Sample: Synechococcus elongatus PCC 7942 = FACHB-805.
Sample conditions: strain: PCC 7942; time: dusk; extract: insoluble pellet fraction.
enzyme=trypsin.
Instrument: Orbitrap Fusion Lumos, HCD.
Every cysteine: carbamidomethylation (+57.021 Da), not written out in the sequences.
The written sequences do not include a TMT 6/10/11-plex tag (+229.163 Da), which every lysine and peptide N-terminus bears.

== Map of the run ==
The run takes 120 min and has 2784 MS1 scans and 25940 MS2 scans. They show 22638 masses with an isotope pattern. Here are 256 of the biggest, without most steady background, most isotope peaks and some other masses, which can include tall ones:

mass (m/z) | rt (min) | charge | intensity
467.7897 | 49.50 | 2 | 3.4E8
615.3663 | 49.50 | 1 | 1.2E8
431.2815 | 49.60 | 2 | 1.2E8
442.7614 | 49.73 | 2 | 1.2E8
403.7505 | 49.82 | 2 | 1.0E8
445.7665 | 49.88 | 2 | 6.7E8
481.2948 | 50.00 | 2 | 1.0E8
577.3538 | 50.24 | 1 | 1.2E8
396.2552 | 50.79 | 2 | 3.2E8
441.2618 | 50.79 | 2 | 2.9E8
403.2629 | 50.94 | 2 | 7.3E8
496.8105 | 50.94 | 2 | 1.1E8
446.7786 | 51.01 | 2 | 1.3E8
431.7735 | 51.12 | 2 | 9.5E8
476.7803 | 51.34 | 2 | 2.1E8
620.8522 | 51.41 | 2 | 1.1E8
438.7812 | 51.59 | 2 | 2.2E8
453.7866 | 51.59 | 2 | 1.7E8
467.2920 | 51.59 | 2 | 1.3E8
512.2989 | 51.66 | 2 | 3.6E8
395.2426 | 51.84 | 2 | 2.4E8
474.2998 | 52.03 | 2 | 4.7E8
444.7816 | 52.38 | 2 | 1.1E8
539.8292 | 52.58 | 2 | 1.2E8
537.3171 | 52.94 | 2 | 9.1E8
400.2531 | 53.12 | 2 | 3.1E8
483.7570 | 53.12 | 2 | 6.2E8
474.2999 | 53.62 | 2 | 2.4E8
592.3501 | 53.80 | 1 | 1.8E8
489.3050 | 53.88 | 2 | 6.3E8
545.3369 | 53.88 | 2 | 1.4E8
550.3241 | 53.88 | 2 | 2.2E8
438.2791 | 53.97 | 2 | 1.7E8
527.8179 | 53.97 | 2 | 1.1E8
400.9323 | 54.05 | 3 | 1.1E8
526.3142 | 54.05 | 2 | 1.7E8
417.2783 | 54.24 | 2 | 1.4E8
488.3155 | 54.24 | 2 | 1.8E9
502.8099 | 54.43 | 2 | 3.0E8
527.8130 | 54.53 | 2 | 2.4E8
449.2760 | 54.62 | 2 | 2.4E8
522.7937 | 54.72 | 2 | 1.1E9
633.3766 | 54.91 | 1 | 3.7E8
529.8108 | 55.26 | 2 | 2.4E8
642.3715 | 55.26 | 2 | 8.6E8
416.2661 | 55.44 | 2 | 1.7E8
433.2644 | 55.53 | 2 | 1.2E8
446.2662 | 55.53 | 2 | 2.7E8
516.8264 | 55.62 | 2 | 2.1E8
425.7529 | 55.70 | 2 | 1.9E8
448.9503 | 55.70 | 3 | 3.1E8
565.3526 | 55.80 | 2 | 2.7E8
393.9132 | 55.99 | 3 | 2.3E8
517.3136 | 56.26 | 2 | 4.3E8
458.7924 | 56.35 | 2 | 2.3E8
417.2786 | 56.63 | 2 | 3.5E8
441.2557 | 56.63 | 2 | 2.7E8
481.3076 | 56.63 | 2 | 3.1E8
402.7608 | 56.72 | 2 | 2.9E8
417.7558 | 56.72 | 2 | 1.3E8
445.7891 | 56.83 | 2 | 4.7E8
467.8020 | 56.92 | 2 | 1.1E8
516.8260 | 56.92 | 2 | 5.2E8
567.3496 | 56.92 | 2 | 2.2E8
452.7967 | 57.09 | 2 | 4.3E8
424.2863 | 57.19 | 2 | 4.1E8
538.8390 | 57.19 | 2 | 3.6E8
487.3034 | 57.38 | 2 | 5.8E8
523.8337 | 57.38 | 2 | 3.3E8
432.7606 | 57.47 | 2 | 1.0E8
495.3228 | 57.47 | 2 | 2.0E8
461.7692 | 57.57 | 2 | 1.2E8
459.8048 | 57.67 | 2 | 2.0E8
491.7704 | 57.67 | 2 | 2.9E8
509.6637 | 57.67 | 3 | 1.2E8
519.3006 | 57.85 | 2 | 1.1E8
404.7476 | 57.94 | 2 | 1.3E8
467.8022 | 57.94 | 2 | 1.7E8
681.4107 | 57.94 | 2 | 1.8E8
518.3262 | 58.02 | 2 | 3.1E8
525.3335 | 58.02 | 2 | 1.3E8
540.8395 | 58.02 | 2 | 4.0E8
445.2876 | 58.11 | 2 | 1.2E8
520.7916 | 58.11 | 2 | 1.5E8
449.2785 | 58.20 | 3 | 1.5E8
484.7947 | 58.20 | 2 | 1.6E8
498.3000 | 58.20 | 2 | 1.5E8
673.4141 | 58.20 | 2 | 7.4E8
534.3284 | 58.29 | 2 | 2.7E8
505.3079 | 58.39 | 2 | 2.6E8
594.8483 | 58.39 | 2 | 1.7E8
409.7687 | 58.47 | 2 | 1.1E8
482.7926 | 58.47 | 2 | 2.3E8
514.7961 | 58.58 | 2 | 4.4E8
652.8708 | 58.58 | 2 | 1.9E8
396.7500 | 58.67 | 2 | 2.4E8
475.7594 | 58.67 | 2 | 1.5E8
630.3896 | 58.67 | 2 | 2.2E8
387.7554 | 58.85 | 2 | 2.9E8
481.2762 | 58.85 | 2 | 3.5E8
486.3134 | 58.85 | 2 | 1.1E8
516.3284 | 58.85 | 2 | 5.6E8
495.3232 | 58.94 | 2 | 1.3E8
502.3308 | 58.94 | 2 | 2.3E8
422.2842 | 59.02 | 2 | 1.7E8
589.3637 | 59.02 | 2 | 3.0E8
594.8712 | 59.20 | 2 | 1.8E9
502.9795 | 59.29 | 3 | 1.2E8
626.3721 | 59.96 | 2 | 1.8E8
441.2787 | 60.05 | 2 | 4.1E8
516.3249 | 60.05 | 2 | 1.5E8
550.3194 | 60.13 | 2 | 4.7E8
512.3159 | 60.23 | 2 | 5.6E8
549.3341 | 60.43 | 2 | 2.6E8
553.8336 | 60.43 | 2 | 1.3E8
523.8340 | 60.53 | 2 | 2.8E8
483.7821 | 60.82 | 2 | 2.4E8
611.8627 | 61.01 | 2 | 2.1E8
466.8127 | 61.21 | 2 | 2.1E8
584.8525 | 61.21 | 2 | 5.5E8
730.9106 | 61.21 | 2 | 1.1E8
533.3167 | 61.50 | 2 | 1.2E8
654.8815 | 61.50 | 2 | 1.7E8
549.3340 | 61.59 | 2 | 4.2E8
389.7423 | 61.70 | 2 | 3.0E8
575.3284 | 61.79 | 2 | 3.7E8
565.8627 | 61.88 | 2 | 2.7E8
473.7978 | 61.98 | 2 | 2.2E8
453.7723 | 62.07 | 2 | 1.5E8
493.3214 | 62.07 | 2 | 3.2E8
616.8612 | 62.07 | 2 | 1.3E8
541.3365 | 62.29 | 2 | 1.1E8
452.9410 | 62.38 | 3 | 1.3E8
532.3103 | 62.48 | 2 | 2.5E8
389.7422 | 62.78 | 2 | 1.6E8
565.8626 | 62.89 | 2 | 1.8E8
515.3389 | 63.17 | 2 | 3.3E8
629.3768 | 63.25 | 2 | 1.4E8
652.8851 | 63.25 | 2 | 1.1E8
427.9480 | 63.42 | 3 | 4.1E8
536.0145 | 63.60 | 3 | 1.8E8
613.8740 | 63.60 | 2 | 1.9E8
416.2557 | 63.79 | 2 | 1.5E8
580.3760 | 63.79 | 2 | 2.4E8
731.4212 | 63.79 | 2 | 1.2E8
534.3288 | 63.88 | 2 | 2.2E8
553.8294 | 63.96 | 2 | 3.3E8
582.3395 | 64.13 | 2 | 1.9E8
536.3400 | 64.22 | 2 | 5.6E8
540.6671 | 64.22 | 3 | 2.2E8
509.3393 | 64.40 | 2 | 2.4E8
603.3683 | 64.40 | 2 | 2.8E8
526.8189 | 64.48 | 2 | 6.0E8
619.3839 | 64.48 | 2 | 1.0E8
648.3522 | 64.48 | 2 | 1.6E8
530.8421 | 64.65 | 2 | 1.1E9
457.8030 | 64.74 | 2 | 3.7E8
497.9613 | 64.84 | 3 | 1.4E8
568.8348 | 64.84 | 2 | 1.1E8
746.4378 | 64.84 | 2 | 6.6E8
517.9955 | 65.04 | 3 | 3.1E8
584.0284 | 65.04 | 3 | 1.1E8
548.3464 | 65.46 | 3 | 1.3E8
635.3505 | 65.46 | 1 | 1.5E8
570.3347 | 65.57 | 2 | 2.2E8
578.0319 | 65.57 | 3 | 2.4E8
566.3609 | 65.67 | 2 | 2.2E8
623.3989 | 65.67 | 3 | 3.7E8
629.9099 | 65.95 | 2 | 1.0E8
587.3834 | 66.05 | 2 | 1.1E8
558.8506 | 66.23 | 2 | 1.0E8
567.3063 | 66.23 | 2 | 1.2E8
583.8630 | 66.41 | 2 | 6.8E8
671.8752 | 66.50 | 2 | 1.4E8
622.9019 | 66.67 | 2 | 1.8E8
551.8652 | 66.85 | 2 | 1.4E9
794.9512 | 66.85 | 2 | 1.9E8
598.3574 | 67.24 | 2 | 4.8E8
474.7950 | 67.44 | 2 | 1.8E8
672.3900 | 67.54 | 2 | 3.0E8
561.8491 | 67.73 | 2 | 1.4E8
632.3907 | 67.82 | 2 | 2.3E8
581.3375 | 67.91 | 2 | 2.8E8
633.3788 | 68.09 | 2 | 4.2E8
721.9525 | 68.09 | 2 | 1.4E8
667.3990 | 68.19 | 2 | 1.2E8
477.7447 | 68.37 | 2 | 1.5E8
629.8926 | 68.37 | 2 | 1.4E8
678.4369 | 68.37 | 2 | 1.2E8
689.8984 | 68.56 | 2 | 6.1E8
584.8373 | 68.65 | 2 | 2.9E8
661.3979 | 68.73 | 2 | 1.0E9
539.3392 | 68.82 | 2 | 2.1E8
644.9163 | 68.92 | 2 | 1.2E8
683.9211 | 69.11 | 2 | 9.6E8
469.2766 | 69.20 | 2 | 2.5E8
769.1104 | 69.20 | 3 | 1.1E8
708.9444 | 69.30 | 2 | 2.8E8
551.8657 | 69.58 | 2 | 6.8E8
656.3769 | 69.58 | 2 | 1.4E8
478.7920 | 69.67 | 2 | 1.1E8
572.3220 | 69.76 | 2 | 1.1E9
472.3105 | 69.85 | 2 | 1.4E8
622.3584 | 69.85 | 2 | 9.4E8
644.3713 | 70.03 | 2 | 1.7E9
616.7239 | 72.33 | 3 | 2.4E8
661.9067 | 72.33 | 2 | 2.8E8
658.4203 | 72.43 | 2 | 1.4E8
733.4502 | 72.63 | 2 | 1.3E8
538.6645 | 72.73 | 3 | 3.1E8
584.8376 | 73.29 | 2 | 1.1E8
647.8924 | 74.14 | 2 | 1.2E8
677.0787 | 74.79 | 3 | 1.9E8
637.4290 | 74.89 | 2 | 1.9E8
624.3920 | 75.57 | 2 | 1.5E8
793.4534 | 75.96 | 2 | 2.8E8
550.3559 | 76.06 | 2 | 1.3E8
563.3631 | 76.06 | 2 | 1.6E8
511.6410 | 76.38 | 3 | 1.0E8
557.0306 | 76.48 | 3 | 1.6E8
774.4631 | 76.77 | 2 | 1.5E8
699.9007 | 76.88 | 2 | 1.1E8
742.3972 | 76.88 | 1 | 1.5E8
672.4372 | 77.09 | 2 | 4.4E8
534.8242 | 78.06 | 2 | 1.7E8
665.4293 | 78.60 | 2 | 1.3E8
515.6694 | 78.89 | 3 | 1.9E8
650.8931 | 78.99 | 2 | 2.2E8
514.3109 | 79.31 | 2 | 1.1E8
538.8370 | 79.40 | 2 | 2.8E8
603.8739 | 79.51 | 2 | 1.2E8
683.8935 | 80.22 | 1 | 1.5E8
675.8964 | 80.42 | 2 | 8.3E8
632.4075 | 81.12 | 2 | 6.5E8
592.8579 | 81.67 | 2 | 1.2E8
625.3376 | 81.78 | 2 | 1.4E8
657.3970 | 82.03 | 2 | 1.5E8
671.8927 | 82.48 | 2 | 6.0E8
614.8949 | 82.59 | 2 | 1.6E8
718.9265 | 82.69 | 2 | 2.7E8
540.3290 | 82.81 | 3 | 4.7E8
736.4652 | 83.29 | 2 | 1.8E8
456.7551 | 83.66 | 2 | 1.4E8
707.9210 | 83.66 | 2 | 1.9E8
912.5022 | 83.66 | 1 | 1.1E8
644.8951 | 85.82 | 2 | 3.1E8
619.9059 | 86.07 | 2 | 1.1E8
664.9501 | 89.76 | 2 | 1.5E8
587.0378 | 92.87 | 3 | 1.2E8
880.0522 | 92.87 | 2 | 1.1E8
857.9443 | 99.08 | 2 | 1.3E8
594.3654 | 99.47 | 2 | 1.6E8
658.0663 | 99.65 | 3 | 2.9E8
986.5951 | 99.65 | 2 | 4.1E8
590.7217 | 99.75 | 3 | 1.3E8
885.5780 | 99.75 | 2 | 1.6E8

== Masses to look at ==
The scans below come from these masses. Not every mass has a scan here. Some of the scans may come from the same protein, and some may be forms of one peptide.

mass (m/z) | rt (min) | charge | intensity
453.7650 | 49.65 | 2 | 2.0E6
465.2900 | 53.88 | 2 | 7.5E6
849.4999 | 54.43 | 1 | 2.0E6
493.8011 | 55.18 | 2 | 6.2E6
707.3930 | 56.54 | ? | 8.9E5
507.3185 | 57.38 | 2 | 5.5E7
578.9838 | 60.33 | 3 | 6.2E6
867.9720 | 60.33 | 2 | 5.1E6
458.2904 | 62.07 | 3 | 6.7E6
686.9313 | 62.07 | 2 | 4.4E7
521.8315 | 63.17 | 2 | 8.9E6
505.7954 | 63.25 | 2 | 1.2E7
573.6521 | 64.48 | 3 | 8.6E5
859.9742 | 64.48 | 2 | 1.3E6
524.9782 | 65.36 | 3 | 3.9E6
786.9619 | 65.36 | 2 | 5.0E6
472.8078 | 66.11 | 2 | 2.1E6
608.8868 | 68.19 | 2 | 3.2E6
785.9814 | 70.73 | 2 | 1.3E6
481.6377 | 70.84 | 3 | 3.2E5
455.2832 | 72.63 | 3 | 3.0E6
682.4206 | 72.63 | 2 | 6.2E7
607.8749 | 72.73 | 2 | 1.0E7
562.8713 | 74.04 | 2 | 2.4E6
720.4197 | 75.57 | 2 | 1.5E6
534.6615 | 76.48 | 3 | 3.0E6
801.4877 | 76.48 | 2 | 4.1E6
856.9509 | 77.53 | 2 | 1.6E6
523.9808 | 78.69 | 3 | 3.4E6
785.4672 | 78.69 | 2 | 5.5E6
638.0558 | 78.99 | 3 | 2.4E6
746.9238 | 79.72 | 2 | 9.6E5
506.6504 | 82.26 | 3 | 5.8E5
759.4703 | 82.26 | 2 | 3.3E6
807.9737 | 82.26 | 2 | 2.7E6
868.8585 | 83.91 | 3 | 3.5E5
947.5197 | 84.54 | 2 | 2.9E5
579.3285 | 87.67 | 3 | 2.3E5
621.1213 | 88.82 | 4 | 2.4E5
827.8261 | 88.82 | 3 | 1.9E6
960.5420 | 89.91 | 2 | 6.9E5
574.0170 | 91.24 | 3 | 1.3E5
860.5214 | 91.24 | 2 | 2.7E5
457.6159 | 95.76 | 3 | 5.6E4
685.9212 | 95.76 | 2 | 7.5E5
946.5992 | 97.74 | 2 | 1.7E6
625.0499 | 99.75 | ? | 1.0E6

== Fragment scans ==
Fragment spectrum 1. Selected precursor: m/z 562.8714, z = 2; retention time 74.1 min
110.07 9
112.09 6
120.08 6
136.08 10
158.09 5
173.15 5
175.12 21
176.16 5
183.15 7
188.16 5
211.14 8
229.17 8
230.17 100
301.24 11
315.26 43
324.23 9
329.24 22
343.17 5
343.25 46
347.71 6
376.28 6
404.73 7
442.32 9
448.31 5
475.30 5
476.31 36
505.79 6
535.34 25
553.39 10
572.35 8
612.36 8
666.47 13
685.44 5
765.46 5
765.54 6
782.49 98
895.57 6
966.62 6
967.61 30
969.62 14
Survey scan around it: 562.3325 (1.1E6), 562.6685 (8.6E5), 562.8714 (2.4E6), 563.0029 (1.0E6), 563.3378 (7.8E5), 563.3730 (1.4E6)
Candidates:
#1 IPILVQGR, 99%
Annotated peaks: immonium R-NH3 = 112.09; y1-NH3 = 158.09; y1 = 175.12; internal PI-CO = 183.15; internal PI = 211.14; intact tag = 230.17; a1 = 315.26; internal PIL = 324.23; y3-NH3 = 343.17; b1 = 343.25; b3 = 553.39; y5 = 572.35; b4 = 666.47; y6 = 685.44; y7-NH3 = 765.46; b5 = 765.54; y7 = 782.49

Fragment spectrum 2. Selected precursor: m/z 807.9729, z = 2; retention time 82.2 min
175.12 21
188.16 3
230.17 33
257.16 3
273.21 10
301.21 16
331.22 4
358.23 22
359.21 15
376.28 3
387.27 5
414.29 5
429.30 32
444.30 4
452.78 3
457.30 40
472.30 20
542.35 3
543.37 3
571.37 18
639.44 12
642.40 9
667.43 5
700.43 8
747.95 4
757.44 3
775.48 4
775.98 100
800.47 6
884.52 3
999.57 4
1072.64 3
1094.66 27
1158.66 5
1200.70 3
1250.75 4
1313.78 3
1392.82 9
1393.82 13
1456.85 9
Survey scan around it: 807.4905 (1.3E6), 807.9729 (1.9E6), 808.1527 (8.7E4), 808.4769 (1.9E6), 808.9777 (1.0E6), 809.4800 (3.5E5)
Candidates:
#1 AGVPIM(ox)TALEIVR, 99%
Annotated peaks: y1 = 175.12; intact tag = 230.17; y2-NH3 = 257.16; a1 = 273.21; b1 = 301.21; b2 = 358.23; y3 = 387.27; a3 = 429.30; b3 = 457.30; a5 = 639.44; b5 = 667.43; y6 = 700.43; precursor-CH4SO++ = 775.98; y8-CH4SO = 884.52; y10-CH4SO = 1094.66; y10 = 1158.66; y12-CH4SO = 1250.75
Further peaks fit a co-eluting peptide: ALQSAGLEITLIR, 2+, precursor 807.49. Ions: b2 = 414.29; b3 = 542.35; b6 = 757.44; b8 = 999.57; y10 = 1072.64; y11 = 1200.70; y12 = 1313.78

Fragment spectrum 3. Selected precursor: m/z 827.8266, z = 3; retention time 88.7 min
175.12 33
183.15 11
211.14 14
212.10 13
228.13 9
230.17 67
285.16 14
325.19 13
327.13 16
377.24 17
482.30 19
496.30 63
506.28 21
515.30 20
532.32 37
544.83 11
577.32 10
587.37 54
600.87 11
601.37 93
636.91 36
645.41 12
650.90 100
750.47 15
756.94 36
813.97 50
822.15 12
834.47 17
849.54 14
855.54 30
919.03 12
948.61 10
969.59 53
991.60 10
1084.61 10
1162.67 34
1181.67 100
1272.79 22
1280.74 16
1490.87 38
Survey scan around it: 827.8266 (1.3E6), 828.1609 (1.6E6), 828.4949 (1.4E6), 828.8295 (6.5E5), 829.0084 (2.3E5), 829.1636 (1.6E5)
Candidates:
#1 FEAGKPIVPDNPIIPFIR, 99%
Annotated peaks: y1 = 175.12; internal PI-CO = 183.15; internal PI = 211.14; internal NP = 212.10; intact tag = 230.17; internal NPI = 325.19; internal PDN = 327.13; b1 = 377.24; b5++ = 496.30; b2 = 506.28; y4-NH3 = 515.30; y4 = 532.32; b6++ = 544.83; b3 = 577.32; b7++ = 601.37; y5 = 645.41; b8++ = 650.90; b10++ = 756.94; b11++ = 813.97; precursor-NH3+++ = 822.15; y7 = 855.54; b13++ = 919.03; y8 = 969.59; b5 = 991.60; y9 = 1084.61; y10 = 1181.67; y11 = 1280.74; y13 = 1490.87

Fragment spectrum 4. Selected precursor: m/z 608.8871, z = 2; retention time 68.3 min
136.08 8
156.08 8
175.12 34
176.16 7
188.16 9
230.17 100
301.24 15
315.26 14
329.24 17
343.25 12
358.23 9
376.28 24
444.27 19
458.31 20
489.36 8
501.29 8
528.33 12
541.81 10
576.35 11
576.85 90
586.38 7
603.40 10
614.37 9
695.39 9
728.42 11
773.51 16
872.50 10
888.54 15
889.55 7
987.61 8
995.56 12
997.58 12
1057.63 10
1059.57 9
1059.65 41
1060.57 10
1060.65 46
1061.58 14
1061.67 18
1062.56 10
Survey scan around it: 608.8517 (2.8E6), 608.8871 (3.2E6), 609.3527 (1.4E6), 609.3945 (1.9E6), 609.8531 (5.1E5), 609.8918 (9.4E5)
Candidates:
#1 VDGINLK, 99%
Annotated peaks: intact tag = 230.17; a1 = 301.24; b1 = 329.24; y1 = 376.28; b2 = 444.27; y2 = 489.36; b3 = 501.29; y3-NH3 = 586.38; y3 = 603.40; b4 = 614.37; b5 = 728.42; y5 = 773.51; y6 = 888.54; y6 13C = 889.55

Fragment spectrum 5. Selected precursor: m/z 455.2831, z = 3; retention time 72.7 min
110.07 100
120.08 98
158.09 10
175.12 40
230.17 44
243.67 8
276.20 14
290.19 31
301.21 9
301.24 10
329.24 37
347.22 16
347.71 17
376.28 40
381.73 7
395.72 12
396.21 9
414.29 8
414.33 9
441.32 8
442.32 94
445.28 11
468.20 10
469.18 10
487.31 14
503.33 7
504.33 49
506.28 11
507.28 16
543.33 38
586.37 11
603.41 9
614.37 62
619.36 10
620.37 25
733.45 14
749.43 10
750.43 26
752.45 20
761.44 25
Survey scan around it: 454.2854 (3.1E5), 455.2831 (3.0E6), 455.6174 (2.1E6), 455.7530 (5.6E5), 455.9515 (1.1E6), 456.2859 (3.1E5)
Candidates:
#1 AIEAFVQK, 99%
Annotated peaks: immonium F = 120.08; intact tag = 230.17; b1 = 301.21; y1 = 376.28; b2 = 414.29; y2-NH3 = 487.31; y2 = 504.33; b3 = 543.33; y3-NH3 = 586.37; y3 = 603.41; b4 = 614.37; y4-NH3 = 733.45; b5 = 761.44

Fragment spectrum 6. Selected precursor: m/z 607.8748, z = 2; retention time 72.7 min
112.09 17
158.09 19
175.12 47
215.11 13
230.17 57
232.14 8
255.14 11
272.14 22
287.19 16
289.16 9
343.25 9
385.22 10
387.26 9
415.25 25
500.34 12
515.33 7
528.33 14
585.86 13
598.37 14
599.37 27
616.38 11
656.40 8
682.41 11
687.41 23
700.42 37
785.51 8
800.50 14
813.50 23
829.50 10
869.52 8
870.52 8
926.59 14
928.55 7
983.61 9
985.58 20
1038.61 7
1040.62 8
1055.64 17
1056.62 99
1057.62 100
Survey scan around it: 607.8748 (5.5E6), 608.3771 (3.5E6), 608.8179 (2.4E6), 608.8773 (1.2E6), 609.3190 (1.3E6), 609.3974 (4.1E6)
Candidates:
#1 GQIATLLGGR, 99%
Annotated peaks: immonium R-NH3 = 112.09; y1-NH3 = 158.09; y1 = 175.12; y2-NH3 = 215.11; intact tag = 230.17; y2 = 232.14; y3-NH3 = 272.14; b1 = 287.19; y3 = 289.16; y4-NH3 = 385.22; a2 = 387.26; b2 = 415.25; a3 = 500.34; y5 = 515.33; b3 = 528.33; y6-H2O = 598.37; b4 = 599.37; y6 = 616.38; b5-H2O = 682.41; y7 = 687.41; b5 = 700.42; a6 = 785.51; y8 = 800.50; b6 = 813.50; b7 = 926.59; y9 = 928.55; b8 = 983.61

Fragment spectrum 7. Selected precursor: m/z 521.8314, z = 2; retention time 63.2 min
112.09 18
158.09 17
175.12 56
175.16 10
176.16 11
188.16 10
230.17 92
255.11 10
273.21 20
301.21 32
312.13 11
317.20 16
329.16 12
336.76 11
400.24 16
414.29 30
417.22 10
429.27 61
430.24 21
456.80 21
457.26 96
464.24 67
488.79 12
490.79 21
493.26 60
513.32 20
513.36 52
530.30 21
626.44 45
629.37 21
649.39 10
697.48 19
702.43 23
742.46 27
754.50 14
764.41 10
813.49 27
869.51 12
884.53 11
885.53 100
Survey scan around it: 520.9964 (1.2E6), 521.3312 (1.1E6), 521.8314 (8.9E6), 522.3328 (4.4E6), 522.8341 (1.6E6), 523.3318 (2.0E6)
Candidates:
#1 ALVLAGNR, 99%
Annotated peaks: immonium R-NH3 = 112.09; y1-NH3 = 158.09; y1 = 175.12; intact tag = 230.17; a1 = 273.21; b1 = 301.21; y3-NH3 = 329.16; b2 = 414.29; y4 = 417.22; precursor-NH3++ = 513.32; b3 = 513.36; y5 = 530.30; b4 = 626.44; y6 = 629.37; b5 = 697.48; y7 = 742.46; b6 = 754.50

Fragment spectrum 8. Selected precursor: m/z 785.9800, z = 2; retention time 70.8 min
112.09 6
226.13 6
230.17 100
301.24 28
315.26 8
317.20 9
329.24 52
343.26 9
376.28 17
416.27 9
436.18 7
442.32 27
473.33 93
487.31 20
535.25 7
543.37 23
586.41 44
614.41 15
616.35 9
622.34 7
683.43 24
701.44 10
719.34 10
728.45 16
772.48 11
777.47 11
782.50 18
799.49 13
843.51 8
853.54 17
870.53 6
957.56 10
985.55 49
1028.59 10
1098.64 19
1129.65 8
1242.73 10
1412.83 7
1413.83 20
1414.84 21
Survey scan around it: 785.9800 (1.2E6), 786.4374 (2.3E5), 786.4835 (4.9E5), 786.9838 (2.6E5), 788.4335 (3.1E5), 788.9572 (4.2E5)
Candidates:
#1 VLTANAADLPK, 99%
Annotated peaks: intact tag = 230.17; a1 = 301.24; b1 = 329.24; y1 = 376.28; b2 = 442.32; y2 = 473.33; b3 = 543.37; y3 = 586.41; b4 = 614.41; y4-H2O = 683.43; y4 = 701.44; b5 = 728.45; y5 = 772.48; precursor-NH3++ = 777.47; b6 = 799.49; y6 = 843.51; b7 = 870.53; y7 = 957.56; b8 = 985.55; y8 = 1028.59; b9 = 1098.64; y9 = 1129.65; y10 = 1242.73

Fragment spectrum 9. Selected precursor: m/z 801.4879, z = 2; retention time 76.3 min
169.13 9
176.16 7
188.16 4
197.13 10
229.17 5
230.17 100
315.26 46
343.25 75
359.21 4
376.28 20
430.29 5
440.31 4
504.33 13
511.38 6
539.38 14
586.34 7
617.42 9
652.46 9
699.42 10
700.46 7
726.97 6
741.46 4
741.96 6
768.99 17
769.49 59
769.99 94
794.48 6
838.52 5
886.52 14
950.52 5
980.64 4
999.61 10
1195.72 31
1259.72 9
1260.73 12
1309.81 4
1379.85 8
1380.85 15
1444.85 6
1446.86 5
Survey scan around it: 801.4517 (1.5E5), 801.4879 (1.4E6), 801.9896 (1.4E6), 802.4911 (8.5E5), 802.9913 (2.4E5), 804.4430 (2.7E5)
Candidates:
#1 LPVLGEM(ox)IQK, 99%
Annotated peaks: intact tag = 230.17; a1 = 315.26; b1 = 343.25; y1 = 376.28; b2 = 440.31; y2 = 504.33; a3 = 511.38; b3 = 539.38; y3 = 617.42; b4 = 652.46; y4-CH4SO = 700.46; precursor-CH4SO++ = 769.49; precursor-CH4SO++ 13C = 769.99; b6 = 838.52; y6-CH4SO = 886.52; y6 = 950.52; y7-CH4SO = 999.61; y9-CH4SO = 1195.72; y9 = 1259.72; y9 13C = 1260.73

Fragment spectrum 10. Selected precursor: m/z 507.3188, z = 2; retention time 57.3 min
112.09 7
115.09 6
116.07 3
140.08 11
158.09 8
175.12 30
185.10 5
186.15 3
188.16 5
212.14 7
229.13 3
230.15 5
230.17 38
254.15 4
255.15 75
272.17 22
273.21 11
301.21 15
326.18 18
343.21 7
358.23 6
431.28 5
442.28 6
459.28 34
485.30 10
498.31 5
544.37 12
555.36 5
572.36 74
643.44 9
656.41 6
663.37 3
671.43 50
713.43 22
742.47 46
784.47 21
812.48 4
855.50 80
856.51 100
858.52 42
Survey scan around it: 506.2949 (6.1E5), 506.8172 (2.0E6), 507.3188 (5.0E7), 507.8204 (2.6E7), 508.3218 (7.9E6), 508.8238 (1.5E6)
Candidates:
#1 AGTIVAPR, 99%
Annotated peaks: immonium R-NH3 = 112.09; y1-NH3 = 158.09; y1 = 175.12; intact tag = 230.17; y2-NH3 = 255.15; y2 = 272.17; a1 = 273.21; b1 = 301.21; y3-NH3 = 326.18; y3 = 343.21; b2 = 358.23; a3 = 431.28; y4 = 442.28; b3 = 459.28; precursor-H2O++ = 498.31; a4 = 544.37; y5 = 555.36; b4 = 572.36; a5 = 643.44; y6 = 656.41; b5 = 671.43; y7 = 713.43; b6 = 742.47

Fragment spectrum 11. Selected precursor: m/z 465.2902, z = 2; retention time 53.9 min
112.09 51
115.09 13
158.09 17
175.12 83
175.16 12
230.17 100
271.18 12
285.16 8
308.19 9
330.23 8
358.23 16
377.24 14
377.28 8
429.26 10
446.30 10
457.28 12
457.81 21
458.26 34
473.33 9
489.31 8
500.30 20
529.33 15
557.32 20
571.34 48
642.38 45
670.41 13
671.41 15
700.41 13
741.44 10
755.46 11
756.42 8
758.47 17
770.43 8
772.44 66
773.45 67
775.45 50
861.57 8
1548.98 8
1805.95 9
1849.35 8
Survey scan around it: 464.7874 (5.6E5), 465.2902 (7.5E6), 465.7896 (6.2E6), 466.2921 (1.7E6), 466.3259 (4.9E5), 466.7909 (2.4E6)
Candidates:
#1 QAAAALR, 99%
Annotated peaks: immonium R-NH3 = 112.09; y1-NH3 = 158.09; y1 = 175.12; intact tag = 230.17; y2-NH3 = 271.18; internal AAAA = 285.16; a1 = 330.23; b1 = 358.23; b2 = 429.26; b3 = 500.30; b4 = 571.34; b5 = 642.38; b6 = 755.46

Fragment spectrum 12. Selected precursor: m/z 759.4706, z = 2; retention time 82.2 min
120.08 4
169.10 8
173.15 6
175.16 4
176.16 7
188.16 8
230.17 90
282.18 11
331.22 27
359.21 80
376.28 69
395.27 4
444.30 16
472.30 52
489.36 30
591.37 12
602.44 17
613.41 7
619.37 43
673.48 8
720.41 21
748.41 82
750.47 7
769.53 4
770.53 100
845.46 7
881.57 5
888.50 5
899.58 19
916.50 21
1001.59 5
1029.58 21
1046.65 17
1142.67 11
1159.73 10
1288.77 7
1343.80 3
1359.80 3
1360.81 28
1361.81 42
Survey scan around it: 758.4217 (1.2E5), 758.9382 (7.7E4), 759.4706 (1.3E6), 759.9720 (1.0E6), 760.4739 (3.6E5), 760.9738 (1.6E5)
Candidates:
#1 ELFEPALIK, 99%
Annotated peaks: immonium F = 120.08; internal PA = 169.10; intact tag = 230.17; internal PAL = 282.18; a1 = 331.22; b1 = 359.21; y1 = 376.28; internal PALI = 395.27; a2 = 444.30; b2 = 472.30; y2 = 489.36; a3 = 591.37; y3 = 602.44; b3 = 619.37; y4 = 673.48; a4 = 720.41; b4 = 748.41; precursor-H2O++ = 750.47; y5 = 770.53; b5 = 845.46; y6-H2O = 881.57; a6 = 888.50; y6 = 899.58; b6 = 916.50; a7 = 1001.59; b7 = 1029.58; y7 = 1046.65; b8 = 1142.67; y8 = 1159.73

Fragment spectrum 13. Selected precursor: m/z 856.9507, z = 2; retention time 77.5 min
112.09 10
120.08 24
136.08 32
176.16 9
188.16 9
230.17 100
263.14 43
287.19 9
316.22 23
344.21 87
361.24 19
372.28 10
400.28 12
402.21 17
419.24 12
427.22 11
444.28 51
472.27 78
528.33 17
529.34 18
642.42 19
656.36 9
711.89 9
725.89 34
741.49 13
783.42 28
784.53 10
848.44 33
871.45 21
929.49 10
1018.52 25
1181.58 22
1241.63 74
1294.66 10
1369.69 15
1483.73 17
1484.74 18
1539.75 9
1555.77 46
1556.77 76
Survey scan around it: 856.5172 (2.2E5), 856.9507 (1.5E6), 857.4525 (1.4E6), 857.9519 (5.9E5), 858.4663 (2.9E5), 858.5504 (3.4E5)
Candidates:
#1 NQPSQSFYIRPF, 99%
Annotated peaks: immonium R-NH3 = 112.09; immonium F = 120.08; immonium Y = 136.08; intact tag = 230.17; y2 = 263.14; a1 = 316.22; b1 = 344.21; y3-NH3 = 402.21; y3 = 419.24; a2 = 444.28; b2 = 472.27; b4 = 656.36; b10++ = 725.89; precursor-NH3++ = 848.44; b6 = 871.45; y7 = 929.49; b7 = 1018.52; b8 = 1181.58; y10 = 1241.63; b9 = 1294.66; y11 = 1369.69

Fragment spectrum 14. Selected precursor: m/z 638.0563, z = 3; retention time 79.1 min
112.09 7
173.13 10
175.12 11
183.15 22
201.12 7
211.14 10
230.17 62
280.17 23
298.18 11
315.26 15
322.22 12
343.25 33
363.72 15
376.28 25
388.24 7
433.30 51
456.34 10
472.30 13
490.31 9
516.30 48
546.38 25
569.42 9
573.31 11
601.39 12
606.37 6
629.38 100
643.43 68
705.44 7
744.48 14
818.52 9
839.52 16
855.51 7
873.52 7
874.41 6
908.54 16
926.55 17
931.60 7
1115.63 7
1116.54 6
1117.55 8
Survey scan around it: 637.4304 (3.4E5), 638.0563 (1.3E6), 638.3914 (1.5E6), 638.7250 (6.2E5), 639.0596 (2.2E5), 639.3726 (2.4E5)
Candidates:
#1 SAQLPISLETPIGK, 99%
Annotated peaks: internal IS-CO = 173.13; internal LP-CO = 183.15; internal IS = 201.12; internal LP = 211.14; intact tag = 230.17; internal PIS-H2O = 280.17; internal PIS = 298.18; y4++ = 322.22; y1 = 376.28; b2 = 388.24; y2 = 433.30; b3 = 516.30; y3 = 546.38; a4 = 601.39; b4 = 629.38; y4 = 643.43; y5 = 744.48; b6 = 839.52; y6-H2O = 855.51; y6 = 873.52; b7-H2O = 908.54; b7 = 926.55

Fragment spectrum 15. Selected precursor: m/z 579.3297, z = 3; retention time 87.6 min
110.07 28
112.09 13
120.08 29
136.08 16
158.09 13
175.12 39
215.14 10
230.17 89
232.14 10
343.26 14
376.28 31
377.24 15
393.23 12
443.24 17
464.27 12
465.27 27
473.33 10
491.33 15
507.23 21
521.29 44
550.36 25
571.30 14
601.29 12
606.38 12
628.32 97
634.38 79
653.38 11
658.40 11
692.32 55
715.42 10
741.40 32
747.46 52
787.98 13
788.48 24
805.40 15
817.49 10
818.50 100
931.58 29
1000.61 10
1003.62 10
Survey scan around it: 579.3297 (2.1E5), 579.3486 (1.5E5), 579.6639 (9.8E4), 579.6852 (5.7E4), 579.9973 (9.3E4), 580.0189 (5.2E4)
Candidates:
#1 YQLLALIGQGAM(ox)GR, 99%
Annotated peaks: immonium R-NH3 = 112.09; immonium Y = 136.08; y1-NH3 = 158.09; y1 = 175.12; intact tag = 230.17; y2 = 232.14; b1 = 393.23; y5-CH4SO = 443.24; y5 = 507.23; b2 = 521.29; y6-CH4SO = 571.30; a3 = 606.38; y7-CH4SO = 628.32; b3 = 634.38; y7 = 692.32; y8-CH4SO = 741.40; b4 = 747.46; y8 = 805.40; b5 = 818.50; b6 = 931.58

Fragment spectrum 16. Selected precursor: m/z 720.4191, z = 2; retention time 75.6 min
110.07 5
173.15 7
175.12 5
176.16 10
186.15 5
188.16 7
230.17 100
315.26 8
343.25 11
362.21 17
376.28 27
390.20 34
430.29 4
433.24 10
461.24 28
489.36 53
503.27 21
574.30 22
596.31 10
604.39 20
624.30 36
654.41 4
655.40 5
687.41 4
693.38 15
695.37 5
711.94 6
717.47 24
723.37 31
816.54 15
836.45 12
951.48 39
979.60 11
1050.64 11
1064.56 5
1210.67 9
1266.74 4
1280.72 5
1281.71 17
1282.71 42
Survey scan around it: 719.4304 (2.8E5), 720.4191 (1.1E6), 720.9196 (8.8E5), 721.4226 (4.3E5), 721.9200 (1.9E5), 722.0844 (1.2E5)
Candidates:
#1 CAYVLDLK, 99%
Annotated peaks: intact tag = 230.17; a1 = 362.21; y1 = 376.28; b1 = 390.20; a2 = 433.24; b2 = 461.24; y2 = 489.36; a3 = 596.31; y3 = 604.39; b3 = 624.30; a4 = 695.37; y4 = 717.47; b4 = 723.37; y5 = 816.54; b5 = 836.45; b6 = 951.48; y6 = 979.60; y7 = 1050.64; b7 = 1064.56

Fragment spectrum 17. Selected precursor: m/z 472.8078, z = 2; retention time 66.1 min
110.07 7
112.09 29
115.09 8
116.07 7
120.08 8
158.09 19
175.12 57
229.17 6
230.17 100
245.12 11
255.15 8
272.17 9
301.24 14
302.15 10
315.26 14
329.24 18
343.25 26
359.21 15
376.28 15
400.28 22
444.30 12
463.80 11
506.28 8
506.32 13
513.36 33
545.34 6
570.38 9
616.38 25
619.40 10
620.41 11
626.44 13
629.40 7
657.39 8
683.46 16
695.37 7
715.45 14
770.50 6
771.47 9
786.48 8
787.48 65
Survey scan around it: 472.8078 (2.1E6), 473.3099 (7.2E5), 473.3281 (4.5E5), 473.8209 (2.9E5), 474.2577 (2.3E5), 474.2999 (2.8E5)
Candidates:
#1 VAILGSR, 99%
Annotated peaks: immonium R-NH3 = 112.09; y1-NH3 = 158.09; y1 = 175.12; intact tag = 230.17; y2-NH3 = 245.12; a1 = 301.24; y3-NH3 = 302.15; b1 = 329.24; b2 = 400.28; precursor-H2O++ = 463.80; b3 = 513.36; y5 = 545.34; y6 = 616.38; b4 = 626.44; b5 = 683.46; b6 = 770.50

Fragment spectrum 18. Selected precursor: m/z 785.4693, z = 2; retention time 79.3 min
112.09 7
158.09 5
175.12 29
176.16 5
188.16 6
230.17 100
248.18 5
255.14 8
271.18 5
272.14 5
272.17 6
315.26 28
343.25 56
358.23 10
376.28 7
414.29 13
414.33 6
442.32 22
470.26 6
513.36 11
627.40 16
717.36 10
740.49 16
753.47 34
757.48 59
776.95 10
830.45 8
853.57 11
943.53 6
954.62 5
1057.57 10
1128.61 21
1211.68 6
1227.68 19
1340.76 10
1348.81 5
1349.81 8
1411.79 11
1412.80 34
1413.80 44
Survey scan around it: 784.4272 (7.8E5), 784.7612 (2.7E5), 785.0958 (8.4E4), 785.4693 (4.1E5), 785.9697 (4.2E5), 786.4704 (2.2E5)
Candidates:
#1 LVANLITQAGANR, 99%
Annotated peaks: immonium R-NH3 = 112.09; y1-NH3 = 158.09; y1 = 175.12; intact tag = 230.17; y2-NH3 = 272.14; a1 = 315.26; b1 = 343.25; a2 = 414.33; b2 = 442.32; b3 = 513.36; b4 = 627.40; y7 = 717.36; b5 = 740.49; precursor-NH3++ = 776.95; y8 = 830.45; b6 = 853.57; y9 = 943.53; b7 = 954.62; y10 = 1057.57; y11 = 1128.61; y12 = 1227.68

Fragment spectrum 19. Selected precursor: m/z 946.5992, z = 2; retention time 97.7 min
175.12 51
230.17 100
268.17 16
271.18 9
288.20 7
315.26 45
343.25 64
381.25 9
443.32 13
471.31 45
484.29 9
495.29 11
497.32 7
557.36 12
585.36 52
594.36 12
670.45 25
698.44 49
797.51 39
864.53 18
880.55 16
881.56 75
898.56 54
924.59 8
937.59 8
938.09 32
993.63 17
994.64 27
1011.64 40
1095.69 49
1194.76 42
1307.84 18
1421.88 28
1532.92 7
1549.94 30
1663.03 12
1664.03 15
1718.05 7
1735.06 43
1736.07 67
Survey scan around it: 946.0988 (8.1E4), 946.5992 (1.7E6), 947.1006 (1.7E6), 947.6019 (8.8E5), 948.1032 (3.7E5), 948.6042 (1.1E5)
Candidates:
#1 LQNLVTIPLGLNVLR, 99%
Annotated peaks: y1 = 175.12; intact tag = 230.17; internal PLG = 268.17; y2-NH3 = 271.18; y2 = 288.20; a1 = 315.26; b1 = 343.25; internal IPLG = 381.25; a2 = 443.32; b2 = 471.31; y4-NH3 = 484.29; internal PLGLN = 495.29; a3 = 557.36; b3 = 585.36; internal PLGLNV = 594.36; a4 = 670.45; b4 = 698.44; b5 = 797.51; y8-NH3 = 864.53; b6-H2O = 880.55; y8 = 881.56; b6 = 898.56; precursor-H2O++ = 937.59; precursor-NH3++ = 938.09; b7-H2O = 993.63; y9 = 994.64; b7 = 1011.64; y10 = 1095.69; y11 = 1194.76; y12 = 1307.84; y13 = 1421.88; y14-NH3 = 1532.92; y14 = 1549.94

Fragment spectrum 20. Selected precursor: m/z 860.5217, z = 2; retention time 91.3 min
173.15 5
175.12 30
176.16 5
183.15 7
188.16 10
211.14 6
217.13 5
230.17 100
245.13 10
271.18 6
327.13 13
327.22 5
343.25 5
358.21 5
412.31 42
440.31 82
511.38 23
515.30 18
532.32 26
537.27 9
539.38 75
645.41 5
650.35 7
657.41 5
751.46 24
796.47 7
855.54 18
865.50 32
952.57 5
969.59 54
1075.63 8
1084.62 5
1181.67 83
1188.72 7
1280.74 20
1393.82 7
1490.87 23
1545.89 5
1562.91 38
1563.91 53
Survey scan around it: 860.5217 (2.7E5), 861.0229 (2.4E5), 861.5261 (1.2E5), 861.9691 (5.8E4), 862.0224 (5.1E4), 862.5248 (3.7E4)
Compared with scan 3, the neutral mass is about 761.43 Da lighter. The peaks in common include scan 3's y1, y4, y5, y7, y8, y9, y10 and y11.
Candidates:
#1 PIVPDNPIIPFIR, 99%
Annotated peaks: y1 = 175.12; internal PI-CO = 183.15; internal PI = 211.14; internal PF-CO = 217.13; intact tag = 230.17; internal PF = 245.13; y2-NH3 = 271.18; internal PDN = 327.13; b1 = 327.22; internal IPF = 358.21; a2 = 412.31; b2 = 440.31; a3 = 511.38; y4-NH3 = 515.30; y4 = 532.32; internal PDNPI = 537.27; b3 = 539.38; y5 = 645.41; internal PDNPII = 650.35; b5 = 751.46; y7 = 855.54; b6 = 865.50; y8-NH3 = 952.57; y8 = 969.59; b8 = 1075.63; y9 = 1084.62; y10 = 1181.67; b9 = 1188.72; y11 = 1280.74; y12 = 1393.82

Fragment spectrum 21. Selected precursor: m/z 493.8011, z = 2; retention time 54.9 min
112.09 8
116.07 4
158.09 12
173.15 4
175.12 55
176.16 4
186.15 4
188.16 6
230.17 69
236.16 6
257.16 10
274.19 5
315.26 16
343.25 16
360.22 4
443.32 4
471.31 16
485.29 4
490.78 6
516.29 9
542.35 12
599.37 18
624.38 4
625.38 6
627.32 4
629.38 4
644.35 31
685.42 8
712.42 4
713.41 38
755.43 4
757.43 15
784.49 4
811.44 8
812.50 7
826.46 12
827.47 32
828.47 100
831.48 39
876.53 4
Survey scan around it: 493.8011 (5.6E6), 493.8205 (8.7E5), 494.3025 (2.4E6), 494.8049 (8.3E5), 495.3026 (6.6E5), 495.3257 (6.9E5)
Candidates:
#1 IQAGNVR, 99%
Annotated peaks: immonium R-NH3 = 112.09; y1-NH3 = 158.09; y1 = 175.12; intact tag = 230.17; y2-NH3 = 257.16; y2 = 274.19; a1 = 315.26; b1 = 343.25; a2 = 443.32; b2 = 471.31; precursor-NH3++ = 485.29; y5 = 516.29; b3 = 542.35; b4 = 599.37; y6-NH3 = 627.32; y6 = 644.35; a5 = 685.42; b5 = 713.41

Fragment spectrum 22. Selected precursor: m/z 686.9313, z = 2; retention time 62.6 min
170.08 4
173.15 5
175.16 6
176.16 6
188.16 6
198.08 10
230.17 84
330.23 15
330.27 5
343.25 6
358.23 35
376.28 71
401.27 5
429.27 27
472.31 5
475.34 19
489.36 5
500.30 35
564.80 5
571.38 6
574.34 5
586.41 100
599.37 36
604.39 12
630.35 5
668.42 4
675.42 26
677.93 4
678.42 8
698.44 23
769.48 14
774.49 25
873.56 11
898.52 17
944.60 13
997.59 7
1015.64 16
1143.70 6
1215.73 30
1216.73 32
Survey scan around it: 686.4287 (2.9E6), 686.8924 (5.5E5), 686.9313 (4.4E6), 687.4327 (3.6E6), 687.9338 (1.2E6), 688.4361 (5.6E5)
Candidates:
#1 QAAVVAEVK, 99%
Annotated peaks: intact tag = 230.17; a1 = 330.23; b1 = 358.23; y1 = 376.28; a2 = 401.27; b2 = 429.27; a3 = 472.31; y2 = 475.34; b3 = 500.30; a4 = 571.38; b4 = 599.37; y3 = 604.39; y4 = 675.42; precursor-H2O++ = 677.93; precursor-NH3++ = 678.42; b5 = 698.44; b6 = 769.48; y5 = 774.49; y6 = 873.56; b7 = 898.52; y7 = 944.60; b8 = 997.59; y8 = 1015.64

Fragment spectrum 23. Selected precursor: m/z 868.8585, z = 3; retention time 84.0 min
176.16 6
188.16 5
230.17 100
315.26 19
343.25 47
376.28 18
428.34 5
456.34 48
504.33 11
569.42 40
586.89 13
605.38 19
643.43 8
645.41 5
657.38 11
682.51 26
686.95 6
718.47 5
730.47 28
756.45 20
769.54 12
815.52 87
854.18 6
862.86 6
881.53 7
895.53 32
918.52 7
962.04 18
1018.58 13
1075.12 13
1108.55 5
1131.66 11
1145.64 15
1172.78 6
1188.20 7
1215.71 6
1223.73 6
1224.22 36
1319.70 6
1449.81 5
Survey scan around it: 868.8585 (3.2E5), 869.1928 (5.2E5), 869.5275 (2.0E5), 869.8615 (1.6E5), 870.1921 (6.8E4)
Candidates:
#1 LLLLSTCDSSLKPLTQK, 99%
Annotated peaks: intact tag = 230.17; a1 = 315.26; b1 = 343.25; y1 = 376.28; a2 = 428.34; b2 = 456.34; y2 = 504.33; b3 = 569.42; y6++ = 586.89; y3 = 605.38; y7++ = 643.43; internal SSLK = 645.41; b4 = 682.51; y8++ = 686.95; y4 = 718.47; y9++ = 730.47; b5 = 769.54; y5 = 815.52; precursor-H2O+++ = 862.86; b12++ = 895.53; y12++ = 918.52; y13++ = 962.04; y14++ = 1018.58; y15++ = 1075.12; y16++ = 1131.66; b8 = 1145.64; y6 = 1172.78; b10 = 1319.70

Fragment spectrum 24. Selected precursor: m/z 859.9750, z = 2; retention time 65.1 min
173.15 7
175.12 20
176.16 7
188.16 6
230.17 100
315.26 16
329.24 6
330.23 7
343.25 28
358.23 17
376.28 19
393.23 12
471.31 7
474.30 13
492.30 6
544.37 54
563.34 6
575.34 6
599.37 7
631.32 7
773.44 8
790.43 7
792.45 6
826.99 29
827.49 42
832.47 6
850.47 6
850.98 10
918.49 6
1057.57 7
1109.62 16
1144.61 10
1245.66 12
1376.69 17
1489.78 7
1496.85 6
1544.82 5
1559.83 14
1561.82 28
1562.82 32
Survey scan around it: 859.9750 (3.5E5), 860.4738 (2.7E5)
Candidates:
#1 LMTSGAQGTNAAVIR, 99%
Annotated peaks: y1 = 175.12; intact tag = 230.17; a1 = 315.26; b1 = 343.25; b2 = 474.30; b3 = 575.34; b6 = 790.43; precursor-H2O++ = 850.98; b7 = 918.49; y11 = 1057.57; y12 = 1144.61; y13 = 1245.66; y14 = 1376.69

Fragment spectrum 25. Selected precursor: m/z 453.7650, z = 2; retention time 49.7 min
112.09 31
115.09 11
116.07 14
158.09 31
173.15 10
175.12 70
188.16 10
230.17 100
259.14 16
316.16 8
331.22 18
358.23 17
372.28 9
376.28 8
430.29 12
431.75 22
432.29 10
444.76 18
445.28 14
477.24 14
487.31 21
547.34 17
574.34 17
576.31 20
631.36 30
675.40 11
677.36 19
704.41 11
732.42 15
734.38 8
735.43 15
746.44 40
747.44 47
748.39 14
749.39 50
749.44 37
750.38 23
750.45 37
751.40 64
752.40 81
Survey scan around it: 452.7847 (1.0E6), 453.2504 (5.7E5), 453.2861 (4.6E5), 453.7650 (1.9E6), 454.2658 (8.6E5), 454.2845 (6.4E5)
Candidates:
#1 TVGSGTR, 95%
Annotated peaks: immonium R-NH3 = 112.09; y1-NH3 = 158.09; y1 = 175.12; intact tag = 230.17; y2-NH3 = 259.14; y3-NH3 = 316.16; b1 = 331.22; b2 = 430.29; precursor-H2O++ = 444.76; y5 = 477.24; b3 = 487.31; b4 = 574.34; y6 = 576.31; b5 = 631.36; a6 = 704.41; b6 = 732.42

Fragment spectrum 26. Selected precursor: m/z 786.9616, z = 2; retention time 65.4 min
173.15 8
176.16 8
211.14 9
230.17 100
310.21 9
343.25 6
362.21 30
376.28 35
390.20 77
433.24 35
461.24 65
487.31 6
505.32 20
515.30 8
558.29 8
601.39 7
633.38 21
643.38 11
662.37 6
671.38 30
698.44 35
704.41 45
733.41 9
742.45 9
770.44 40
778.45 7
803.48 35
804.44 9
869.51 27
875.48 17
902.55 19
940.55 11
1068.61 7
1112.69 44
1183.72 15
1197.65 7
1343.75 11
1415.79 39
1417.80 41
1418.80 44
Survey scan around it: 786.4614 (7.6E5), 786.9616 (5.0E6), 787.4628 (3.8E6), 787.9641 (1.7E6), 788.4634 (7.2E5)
Candidates:
#1 GVEFAAAPPQK, 99%
Annotated peaks: intact tag = 230.17; y1 = 376.28; a3 = 487.31; b3 = 515.30; y3 = 601.39; b4 = 662.37; y4 = 698.44; b5 = 733.41; precursor-NH3++ = 778.45; b6 = 804.44; b7 = 875.48; b10 = 1197.65

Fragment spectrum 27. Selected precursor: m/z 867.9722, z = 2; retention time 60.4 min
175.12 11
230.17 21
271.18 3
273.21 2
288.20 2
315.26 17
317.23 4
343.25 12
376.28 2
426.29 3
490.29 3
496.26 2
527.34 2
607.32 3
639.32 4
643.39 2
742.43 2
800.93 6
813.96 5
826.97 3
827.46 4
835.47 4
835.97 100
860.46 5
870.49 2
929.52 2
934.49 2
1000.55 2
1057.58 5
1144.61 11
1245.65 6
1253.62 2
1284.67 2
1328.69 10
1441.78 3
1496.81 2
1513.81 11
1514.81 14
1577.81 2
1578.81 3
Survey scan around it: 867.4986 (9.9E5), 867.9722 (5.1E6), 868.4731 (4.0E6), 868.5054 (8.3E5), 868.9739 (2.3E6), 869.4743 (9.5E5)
Compared with scan 24, the neutral mass is about 15.99 Da heavier. Recurring here: that scan's b1, y1, y11, y12 and y13. Moved by the same mass: that scan's b2 to 490.29, b7 to 934.49.
Candidates:
#1 LM(ox)TSGAQGTNAAVIR, 99%
Annotated peaks: y1 = 175.12; intact tag = 230.17; y2-NH3 = 271.18; y2 = 288.20; a1 = 315.26; b1 = 343.25; b2-CH4SO = 426.29; b2 = 490.29; b3-CH4SO = 527.34; y6 = 643.39; b6-CH4SO = 742.43; precursor-CH4SO++ = 835.97; b7-CH4SO = 870.49; y9 = 929.52; b7 = 934.49; y10 = 1000.55; y11 = 1057.58; y12 = 1144.61; y13 = 1245.65; b12-CH4SO = 1284.67; y14-CH4SO = 1328.69

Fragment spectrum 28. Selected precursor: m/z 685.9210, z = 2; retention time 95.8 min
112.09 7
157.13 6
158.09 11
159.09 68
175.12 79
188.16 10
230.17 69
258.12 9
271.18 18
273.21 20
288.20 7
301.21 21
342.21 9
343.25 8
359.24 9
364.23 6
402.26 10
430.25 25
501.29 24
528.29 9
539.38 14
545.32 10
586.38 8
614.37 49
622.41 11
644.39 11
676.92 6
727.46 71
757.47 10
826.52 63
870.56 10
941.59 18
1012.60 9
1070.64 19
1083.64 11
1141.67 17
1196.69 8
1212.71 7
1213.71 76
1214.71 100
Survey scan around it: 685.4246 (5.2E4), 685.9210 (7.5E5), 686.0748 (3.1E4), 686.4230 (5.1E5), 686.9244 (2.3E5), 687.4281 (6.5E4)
Candidates:
#1 AEALLVWALR, 99%
Annotated peaks: immonium R-NH3 = 112.09; y1-NH3 = 158.09; immonium W = 159.09; y1 = 175.12; intact tag = 230.17; internal WA = 258.12; y2-NH3 = 271.18; a1 = 273.21; y2 = 288.20; b1 = 301.21; y3-NH3 = 342.21; y3 = 359.24; a2 = 402.26; b2 = 430.25; b3 = 501.29; y4-NH3 = 528.29; y4 = 545.32; a4 = 586.38; b4 = 614.37; y5 = 644.39; precursor-H2O++ = 676.92; b5 = 727.46; y6 = 757.47; b6 = 826.52; y7 = 870.56; y8 = 941.59; b7 = 1012.60; y9 = 1070.64; b8 = 1083.64

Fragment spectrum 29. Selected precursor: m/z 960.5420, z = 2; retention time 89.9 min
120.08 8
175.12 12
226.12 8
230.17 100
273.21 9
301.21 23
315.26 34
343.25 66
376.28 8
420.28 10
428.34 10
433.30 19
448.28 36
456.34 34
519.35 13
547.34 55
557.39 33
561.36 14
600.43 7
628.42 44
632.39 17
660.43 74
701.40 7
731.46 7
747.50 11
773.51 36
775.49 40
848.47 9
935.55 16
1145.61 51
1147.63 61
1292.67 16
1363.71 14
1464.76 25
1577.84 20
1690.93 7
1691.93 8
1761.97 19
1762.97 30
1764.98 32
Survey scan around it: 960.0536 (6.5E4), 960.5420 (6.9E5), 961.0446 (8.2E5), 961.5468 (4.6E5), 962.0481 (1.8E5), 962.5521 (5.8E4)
Candidates:
#1 LLTAFPQATQQFLGR, 80%
Annotated peaks: immonium F = 120.08; y1 = 175.12; intact tag = 230.17; a1 = 315.26; b1 = 343.25; a2 = 428.34; b2 = 456.34; b3 = 557.39; a4 = 600.43; b4 = 628.42; a5 = 747.50; b5 = 775.49; y10 = 1145.61; y11 = 1292.67; y12 = 1363.71; y13 = 1464.76; y14 = 1577.84

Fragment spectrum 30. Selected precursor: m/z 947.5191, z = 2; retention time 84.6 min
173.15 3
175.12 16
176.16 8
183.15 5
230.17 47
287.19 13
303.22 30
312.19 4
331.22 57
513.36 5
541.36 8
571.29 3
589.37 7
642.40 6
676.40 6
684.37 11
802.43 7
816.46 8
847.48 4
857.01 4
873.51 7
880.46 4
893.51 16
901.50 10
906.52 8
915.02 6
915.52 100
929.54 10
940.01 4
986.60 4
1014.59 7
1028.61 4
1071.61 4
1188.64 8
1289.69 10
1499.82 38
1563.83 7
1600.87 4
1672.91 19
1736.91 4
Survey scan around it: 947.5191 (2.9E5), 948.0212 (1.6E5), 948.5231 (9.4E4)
Candidates:
#1 TPLTCVIGM(ox)SSTLLR, 99%
Annotated peaks: y1 = 175.12; intact tag = 230.17; a1 = 303.22; internal PLT = 312.19; b1 = 331.22; a3 = 513.36; b3 = 541.36; internal PLTCV = 571.29; y5 = 589.37; b4 = 642.40; y6 = 676.40; internal PLTCVI = 684.37; b5 = 802.43; y8-CH4SO = 816.46; a6 = 873.51; y8 = 880.46; b6 = 901.50; precursor-CH4SO++ = 915.52; y9-CH4SO = 929.54; a7 = 986.60; b7 = 1014.59; y10-CH4SO = 1028.61; b8 = 1071.61; y11-CH4SO = 1188.64; y12-CH4SO = 1289.69; y14-CH4SO = 1499.82; y14 = 1563.83

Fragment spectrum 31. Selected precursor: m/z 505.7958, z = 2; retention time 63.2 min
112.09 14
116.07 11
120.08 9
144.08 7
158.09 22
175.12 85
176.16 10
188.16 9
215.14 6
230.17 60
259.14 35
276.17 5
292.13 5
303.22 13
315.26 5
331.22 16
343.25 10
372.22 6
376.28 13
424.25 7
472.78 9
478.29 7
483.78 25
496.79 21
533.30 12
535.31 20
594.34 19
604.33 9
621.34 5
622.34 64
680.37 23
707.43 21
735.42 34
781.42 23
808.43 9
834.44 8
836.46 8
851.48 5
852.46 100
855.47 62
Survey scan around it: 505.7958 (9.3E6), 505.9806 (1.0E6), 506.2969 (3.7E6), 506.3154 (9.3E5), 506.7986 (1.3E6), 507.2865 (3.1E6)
Candidates:
#1 TFGSLTR, 99%
Annotated peaks: immonium R-NH3 = 112.09; immonium F = 120.08; y1-NH3 = 158.09; y1 = 175.12; internal LT = 215.14; intact tag = 230.17; y2-NH3 = 259.14; y2 = 276.17; internal FGS = 292.13; a1 = 303.22; b1 = 331.22; y3-NH3 = 372.22; b2 = 478.29; precursor-H2O++ = 496.79; y5 = 533.30; b3 = 535.31; a4 = 594.34; b4-H2O = 604.33; b4 = 622.34; y6 = 680.37; a5 = 707.43; b5 = 735.42

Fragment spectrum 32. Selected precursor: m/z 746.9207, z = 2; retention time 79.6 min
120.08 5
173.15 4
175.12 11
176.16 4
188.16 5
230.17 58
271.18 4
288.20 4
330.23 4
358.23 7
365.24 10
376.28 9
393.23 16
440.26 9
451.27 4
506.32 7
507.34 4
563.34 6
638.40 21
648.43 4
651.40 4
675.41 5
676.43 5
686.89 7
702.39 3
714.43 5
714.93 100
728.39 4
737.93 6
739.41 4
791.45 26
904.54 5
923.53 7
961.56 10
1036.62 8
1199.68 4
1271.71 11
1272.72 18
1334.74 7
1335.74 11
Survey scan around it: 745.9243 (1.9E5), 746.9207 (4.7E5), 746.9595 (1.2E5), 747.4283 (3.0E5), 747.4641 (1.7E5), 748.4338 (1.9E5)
Candidates:
#1 YLGIDLGPM(ox)IR, 99%
Annotated peaks: y1 = 175.12; intact tag = 230.17; y2-NH3 = 271.18; y2 = 288.20; a1 = 365.24; b1 = 393.23; b2 = 506.32; b3 = 563.34; y6-CH4SO = 638.40; a4 = 648.43; b4 = 676.43; y6 = 702.39; precursor-CH4SO++ = 714.93; precursor-H2O++ = 737.93; b5 = 791.45; b6 = 904.54; y9-CH4SO = 923.53; b7 = 961.56; y10-CH4SO = 1036.62

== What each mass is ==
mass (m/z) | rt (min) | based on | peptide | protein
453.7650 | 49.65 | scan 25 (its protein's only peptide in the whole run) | TVGSGTR | Uncharacterized protein (Q31L76) (rests on one peptide)
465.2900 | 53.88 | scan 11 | QAAAALR | Ammonium transporter protein Amt1-like (Q31PM4)
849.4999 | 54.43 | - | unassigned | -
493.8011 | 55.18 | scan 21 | IQAGNVR | Fimbrial assembly protein PilC-like (Q31LH0)
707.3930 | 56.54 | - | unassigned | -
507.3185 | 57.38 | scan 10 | AGTIVAPR | DUF1400 domain-containing protein (Q31JY0)
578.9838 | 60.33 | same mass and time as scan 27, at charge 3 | LM(ox)TSGAQGTNAAVIR | DNA recombination-mediator protein A (Q31PX5)
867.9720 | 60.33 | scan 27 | LM(ox)TSGAQGTNAAVIR | DNA recombination-mediator protein A (Q31PX5)
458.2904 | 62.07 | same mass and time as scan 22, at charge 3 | QAAVVAEVK | Isocitrate dehydrogenase [NADP] (Q31MH0)
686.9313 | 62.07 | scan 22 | QAAVVAEVK | Isocitrate dehydrogenase [NADP] (Q31MH0)
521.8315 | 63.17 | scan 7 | ALVLAGNR | DNA recombination-mediator protein A (Q31PX5)
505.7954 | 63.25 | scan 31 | TFGSLTR | Fimbrial assembly protein PilC-like (Q31LH0)
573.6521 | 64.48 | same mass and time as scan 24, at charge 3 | LMTSGAQGTNAAVIR | DNA recombination-mediator protein A (Q31PX5)
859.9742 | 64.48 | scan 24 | LMTSGAQGTNAAVIR | DNA recombination-mediator protein A (Q31PX5)
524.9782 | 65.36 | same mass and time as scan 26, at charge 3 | GVEFAAAPPQK | ftsH
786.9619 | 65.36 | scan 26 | GVEFAAAPPQK | ftsH
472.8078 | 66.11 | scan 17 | VAILGSR | DNA recombination-mediator protein A (Q31PX5)
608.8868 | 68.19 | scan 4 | VDGINLK | Dipeptide epimerase (Q31KL6)
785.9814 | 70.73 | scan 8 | VLTANAADLPK | rplU
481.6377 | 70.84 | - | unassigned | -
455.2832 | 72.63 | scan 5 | AIEAFVQK | ilvE
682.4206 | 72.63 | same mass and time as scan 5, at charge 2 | AIEAFVQK | ilvE
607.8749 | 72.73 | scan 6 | GQIATLLGGR | ftsH
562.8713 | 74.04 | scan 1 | IPILVQGR | cikA
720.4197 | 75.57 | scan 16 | CAYVLDLK | Serine/threonine protein kinase (Q31QN7)
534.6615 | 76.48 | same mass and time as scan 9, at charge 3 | LPVLGEM(ox)IQK | Fimbrial assembly protein PilC-like (Q31LH0)
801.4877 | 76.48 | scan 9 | LPVLGEM(ox)IQK | Fimbrial assembly protein PilC-like (Q31LH0)
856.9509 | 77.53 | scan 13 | NQPSQSFYIRPF | ilvE
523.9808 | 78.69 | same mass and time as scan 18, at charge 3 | LVANLITQAGANR | prs
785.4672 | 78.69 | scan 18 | LVANLITQAGANR | prs
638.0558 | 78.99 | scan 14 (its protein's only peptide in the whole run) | SAQLPISLETPIGK | sigA1 (rests on one peptide)
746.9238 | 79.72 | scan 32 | YLGIDLGPM(ox)IR | prs
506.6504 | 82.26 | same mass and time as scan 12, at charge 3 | ELFEPALIK | Dipeptide epimerase (Q31KL6)
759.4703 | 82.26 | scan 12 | ELFEPALIK | Dipeptide epimerase (Q31KL6)
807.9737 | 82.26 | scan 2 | AGVPIM(ox)TALEIVR | Fimbrial assembly protein PilC-like (Q31LH0)
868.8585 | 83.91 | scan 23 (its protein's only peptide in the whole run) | LLLLSTCDSSLKPLTQK | PGM1 C-terminal domain-containing protein (Q31R67) (rests on one peptide)
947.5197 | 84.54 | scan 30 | TPLTCVIGM(ox)SSTLLR | cikA
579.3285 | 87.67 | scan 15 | YQLLALIGQGAM(ox)GR | Serine/threonine protein kinase (Q31QN7)
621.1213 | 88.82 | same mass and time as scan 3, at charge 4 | FEAGKPIVPDNPIIPFIR | Isocitrate dehydrogenase [NADP] (Q31MH0)
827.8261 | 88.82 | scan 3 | FEAGKPIVPDNPIIPFIR | Isocitrate dehydrogenase [NADP] (Q31MH0)
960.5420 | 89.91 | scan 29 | LLTAFPQATQQFLGR (uncertain) | Uncharacterized protein (Q31K73), if the peptide is right
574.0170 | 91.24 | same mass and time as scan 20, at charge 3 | PIVPDNPIIPFIR | Isocitrate dehydrogenase [NADP] (Q31MH0)
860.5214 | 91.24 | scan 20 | PIVPDNPIIPFIR | Isocitrate dehydrogenase [NADP] (Q31MH0)
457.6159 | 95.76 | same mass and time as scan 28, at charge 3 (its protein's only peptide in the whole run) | AEALLVWALR | DUF1853 domain-containing protein (Q31LE2) (rests on one peptide)
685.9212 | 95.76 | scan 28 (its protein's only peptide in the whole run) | AEALLVWALR | DUF1853 domain-containing protein (Q31LE2) (rests on one peptide)
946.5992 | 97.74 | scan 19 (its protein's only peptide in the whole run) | LQNLVTIPLGLNVLR | Photosystem I assembly BtpA (Q31K76) (rests on one peptide)
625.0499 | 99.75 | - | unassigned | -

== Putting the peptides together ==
- Scans 1 and 30: 2 peptides of Circadian input-output histidine kinase CikA (cikA, Q9KHI5). These scans cover residues 301-308 and 397-411 of its 754 residues.
- Scans 2, 9, 21 and 31: 4 peptides of Fimbrial assembly protein PilC-like (Synpcc7942_2069, Q31LH0). These scans cover residues 20-26, 263-272 and 281-300 of its 410 residues.
- Scans 3, 20 and 22: 3 peptides of Isocitrate dehydrogenase [NADP] (Synpcc7942_1719, Q31MH0). These scans cover residues 16-33 and 303-311 of its 475 residues.
- Scans 4 and 12: 2 peptides of Dipeptide epimerase (Synpcc7942_2373, Q31KL6). These scans cover residues 147-155 and 252-258 of its 344 residues.
- Scans 5 and 13: 2 peptides of Branched-chain-amino-acid aminotransferase (ilvE, Q31PG0). These scans cover residues 82-101 of its 304 residues.
- Scans 6 and 26: 2 peptides of ATP-dependent zinc metalloprotease FtsH (ftsH, Q31NM5). These scans cover residues 101-111 and 484-493 of its 623 residues.
- Scans 7, 17, 24 and 27: 3 peptides of DNA recombination-mediator protein A (Synpcc7942_0864, Q31PX5). These scans cover residues 33-39 and 55-77 of its 172 residues.
- Scans 15 and 16: 2 peptides of Serine/threonine protein kinase (Synpcc7942_0600, Q31QN7). These scans cover residues 16-29 and 446-453 of its 510 residues.
- Scans 18 and 32: 2 peptides of Ribose-phosphate pyrophosphokinase (prs, Q59988). These scans cover residues 40-50 and 129-141 of its 331 residues.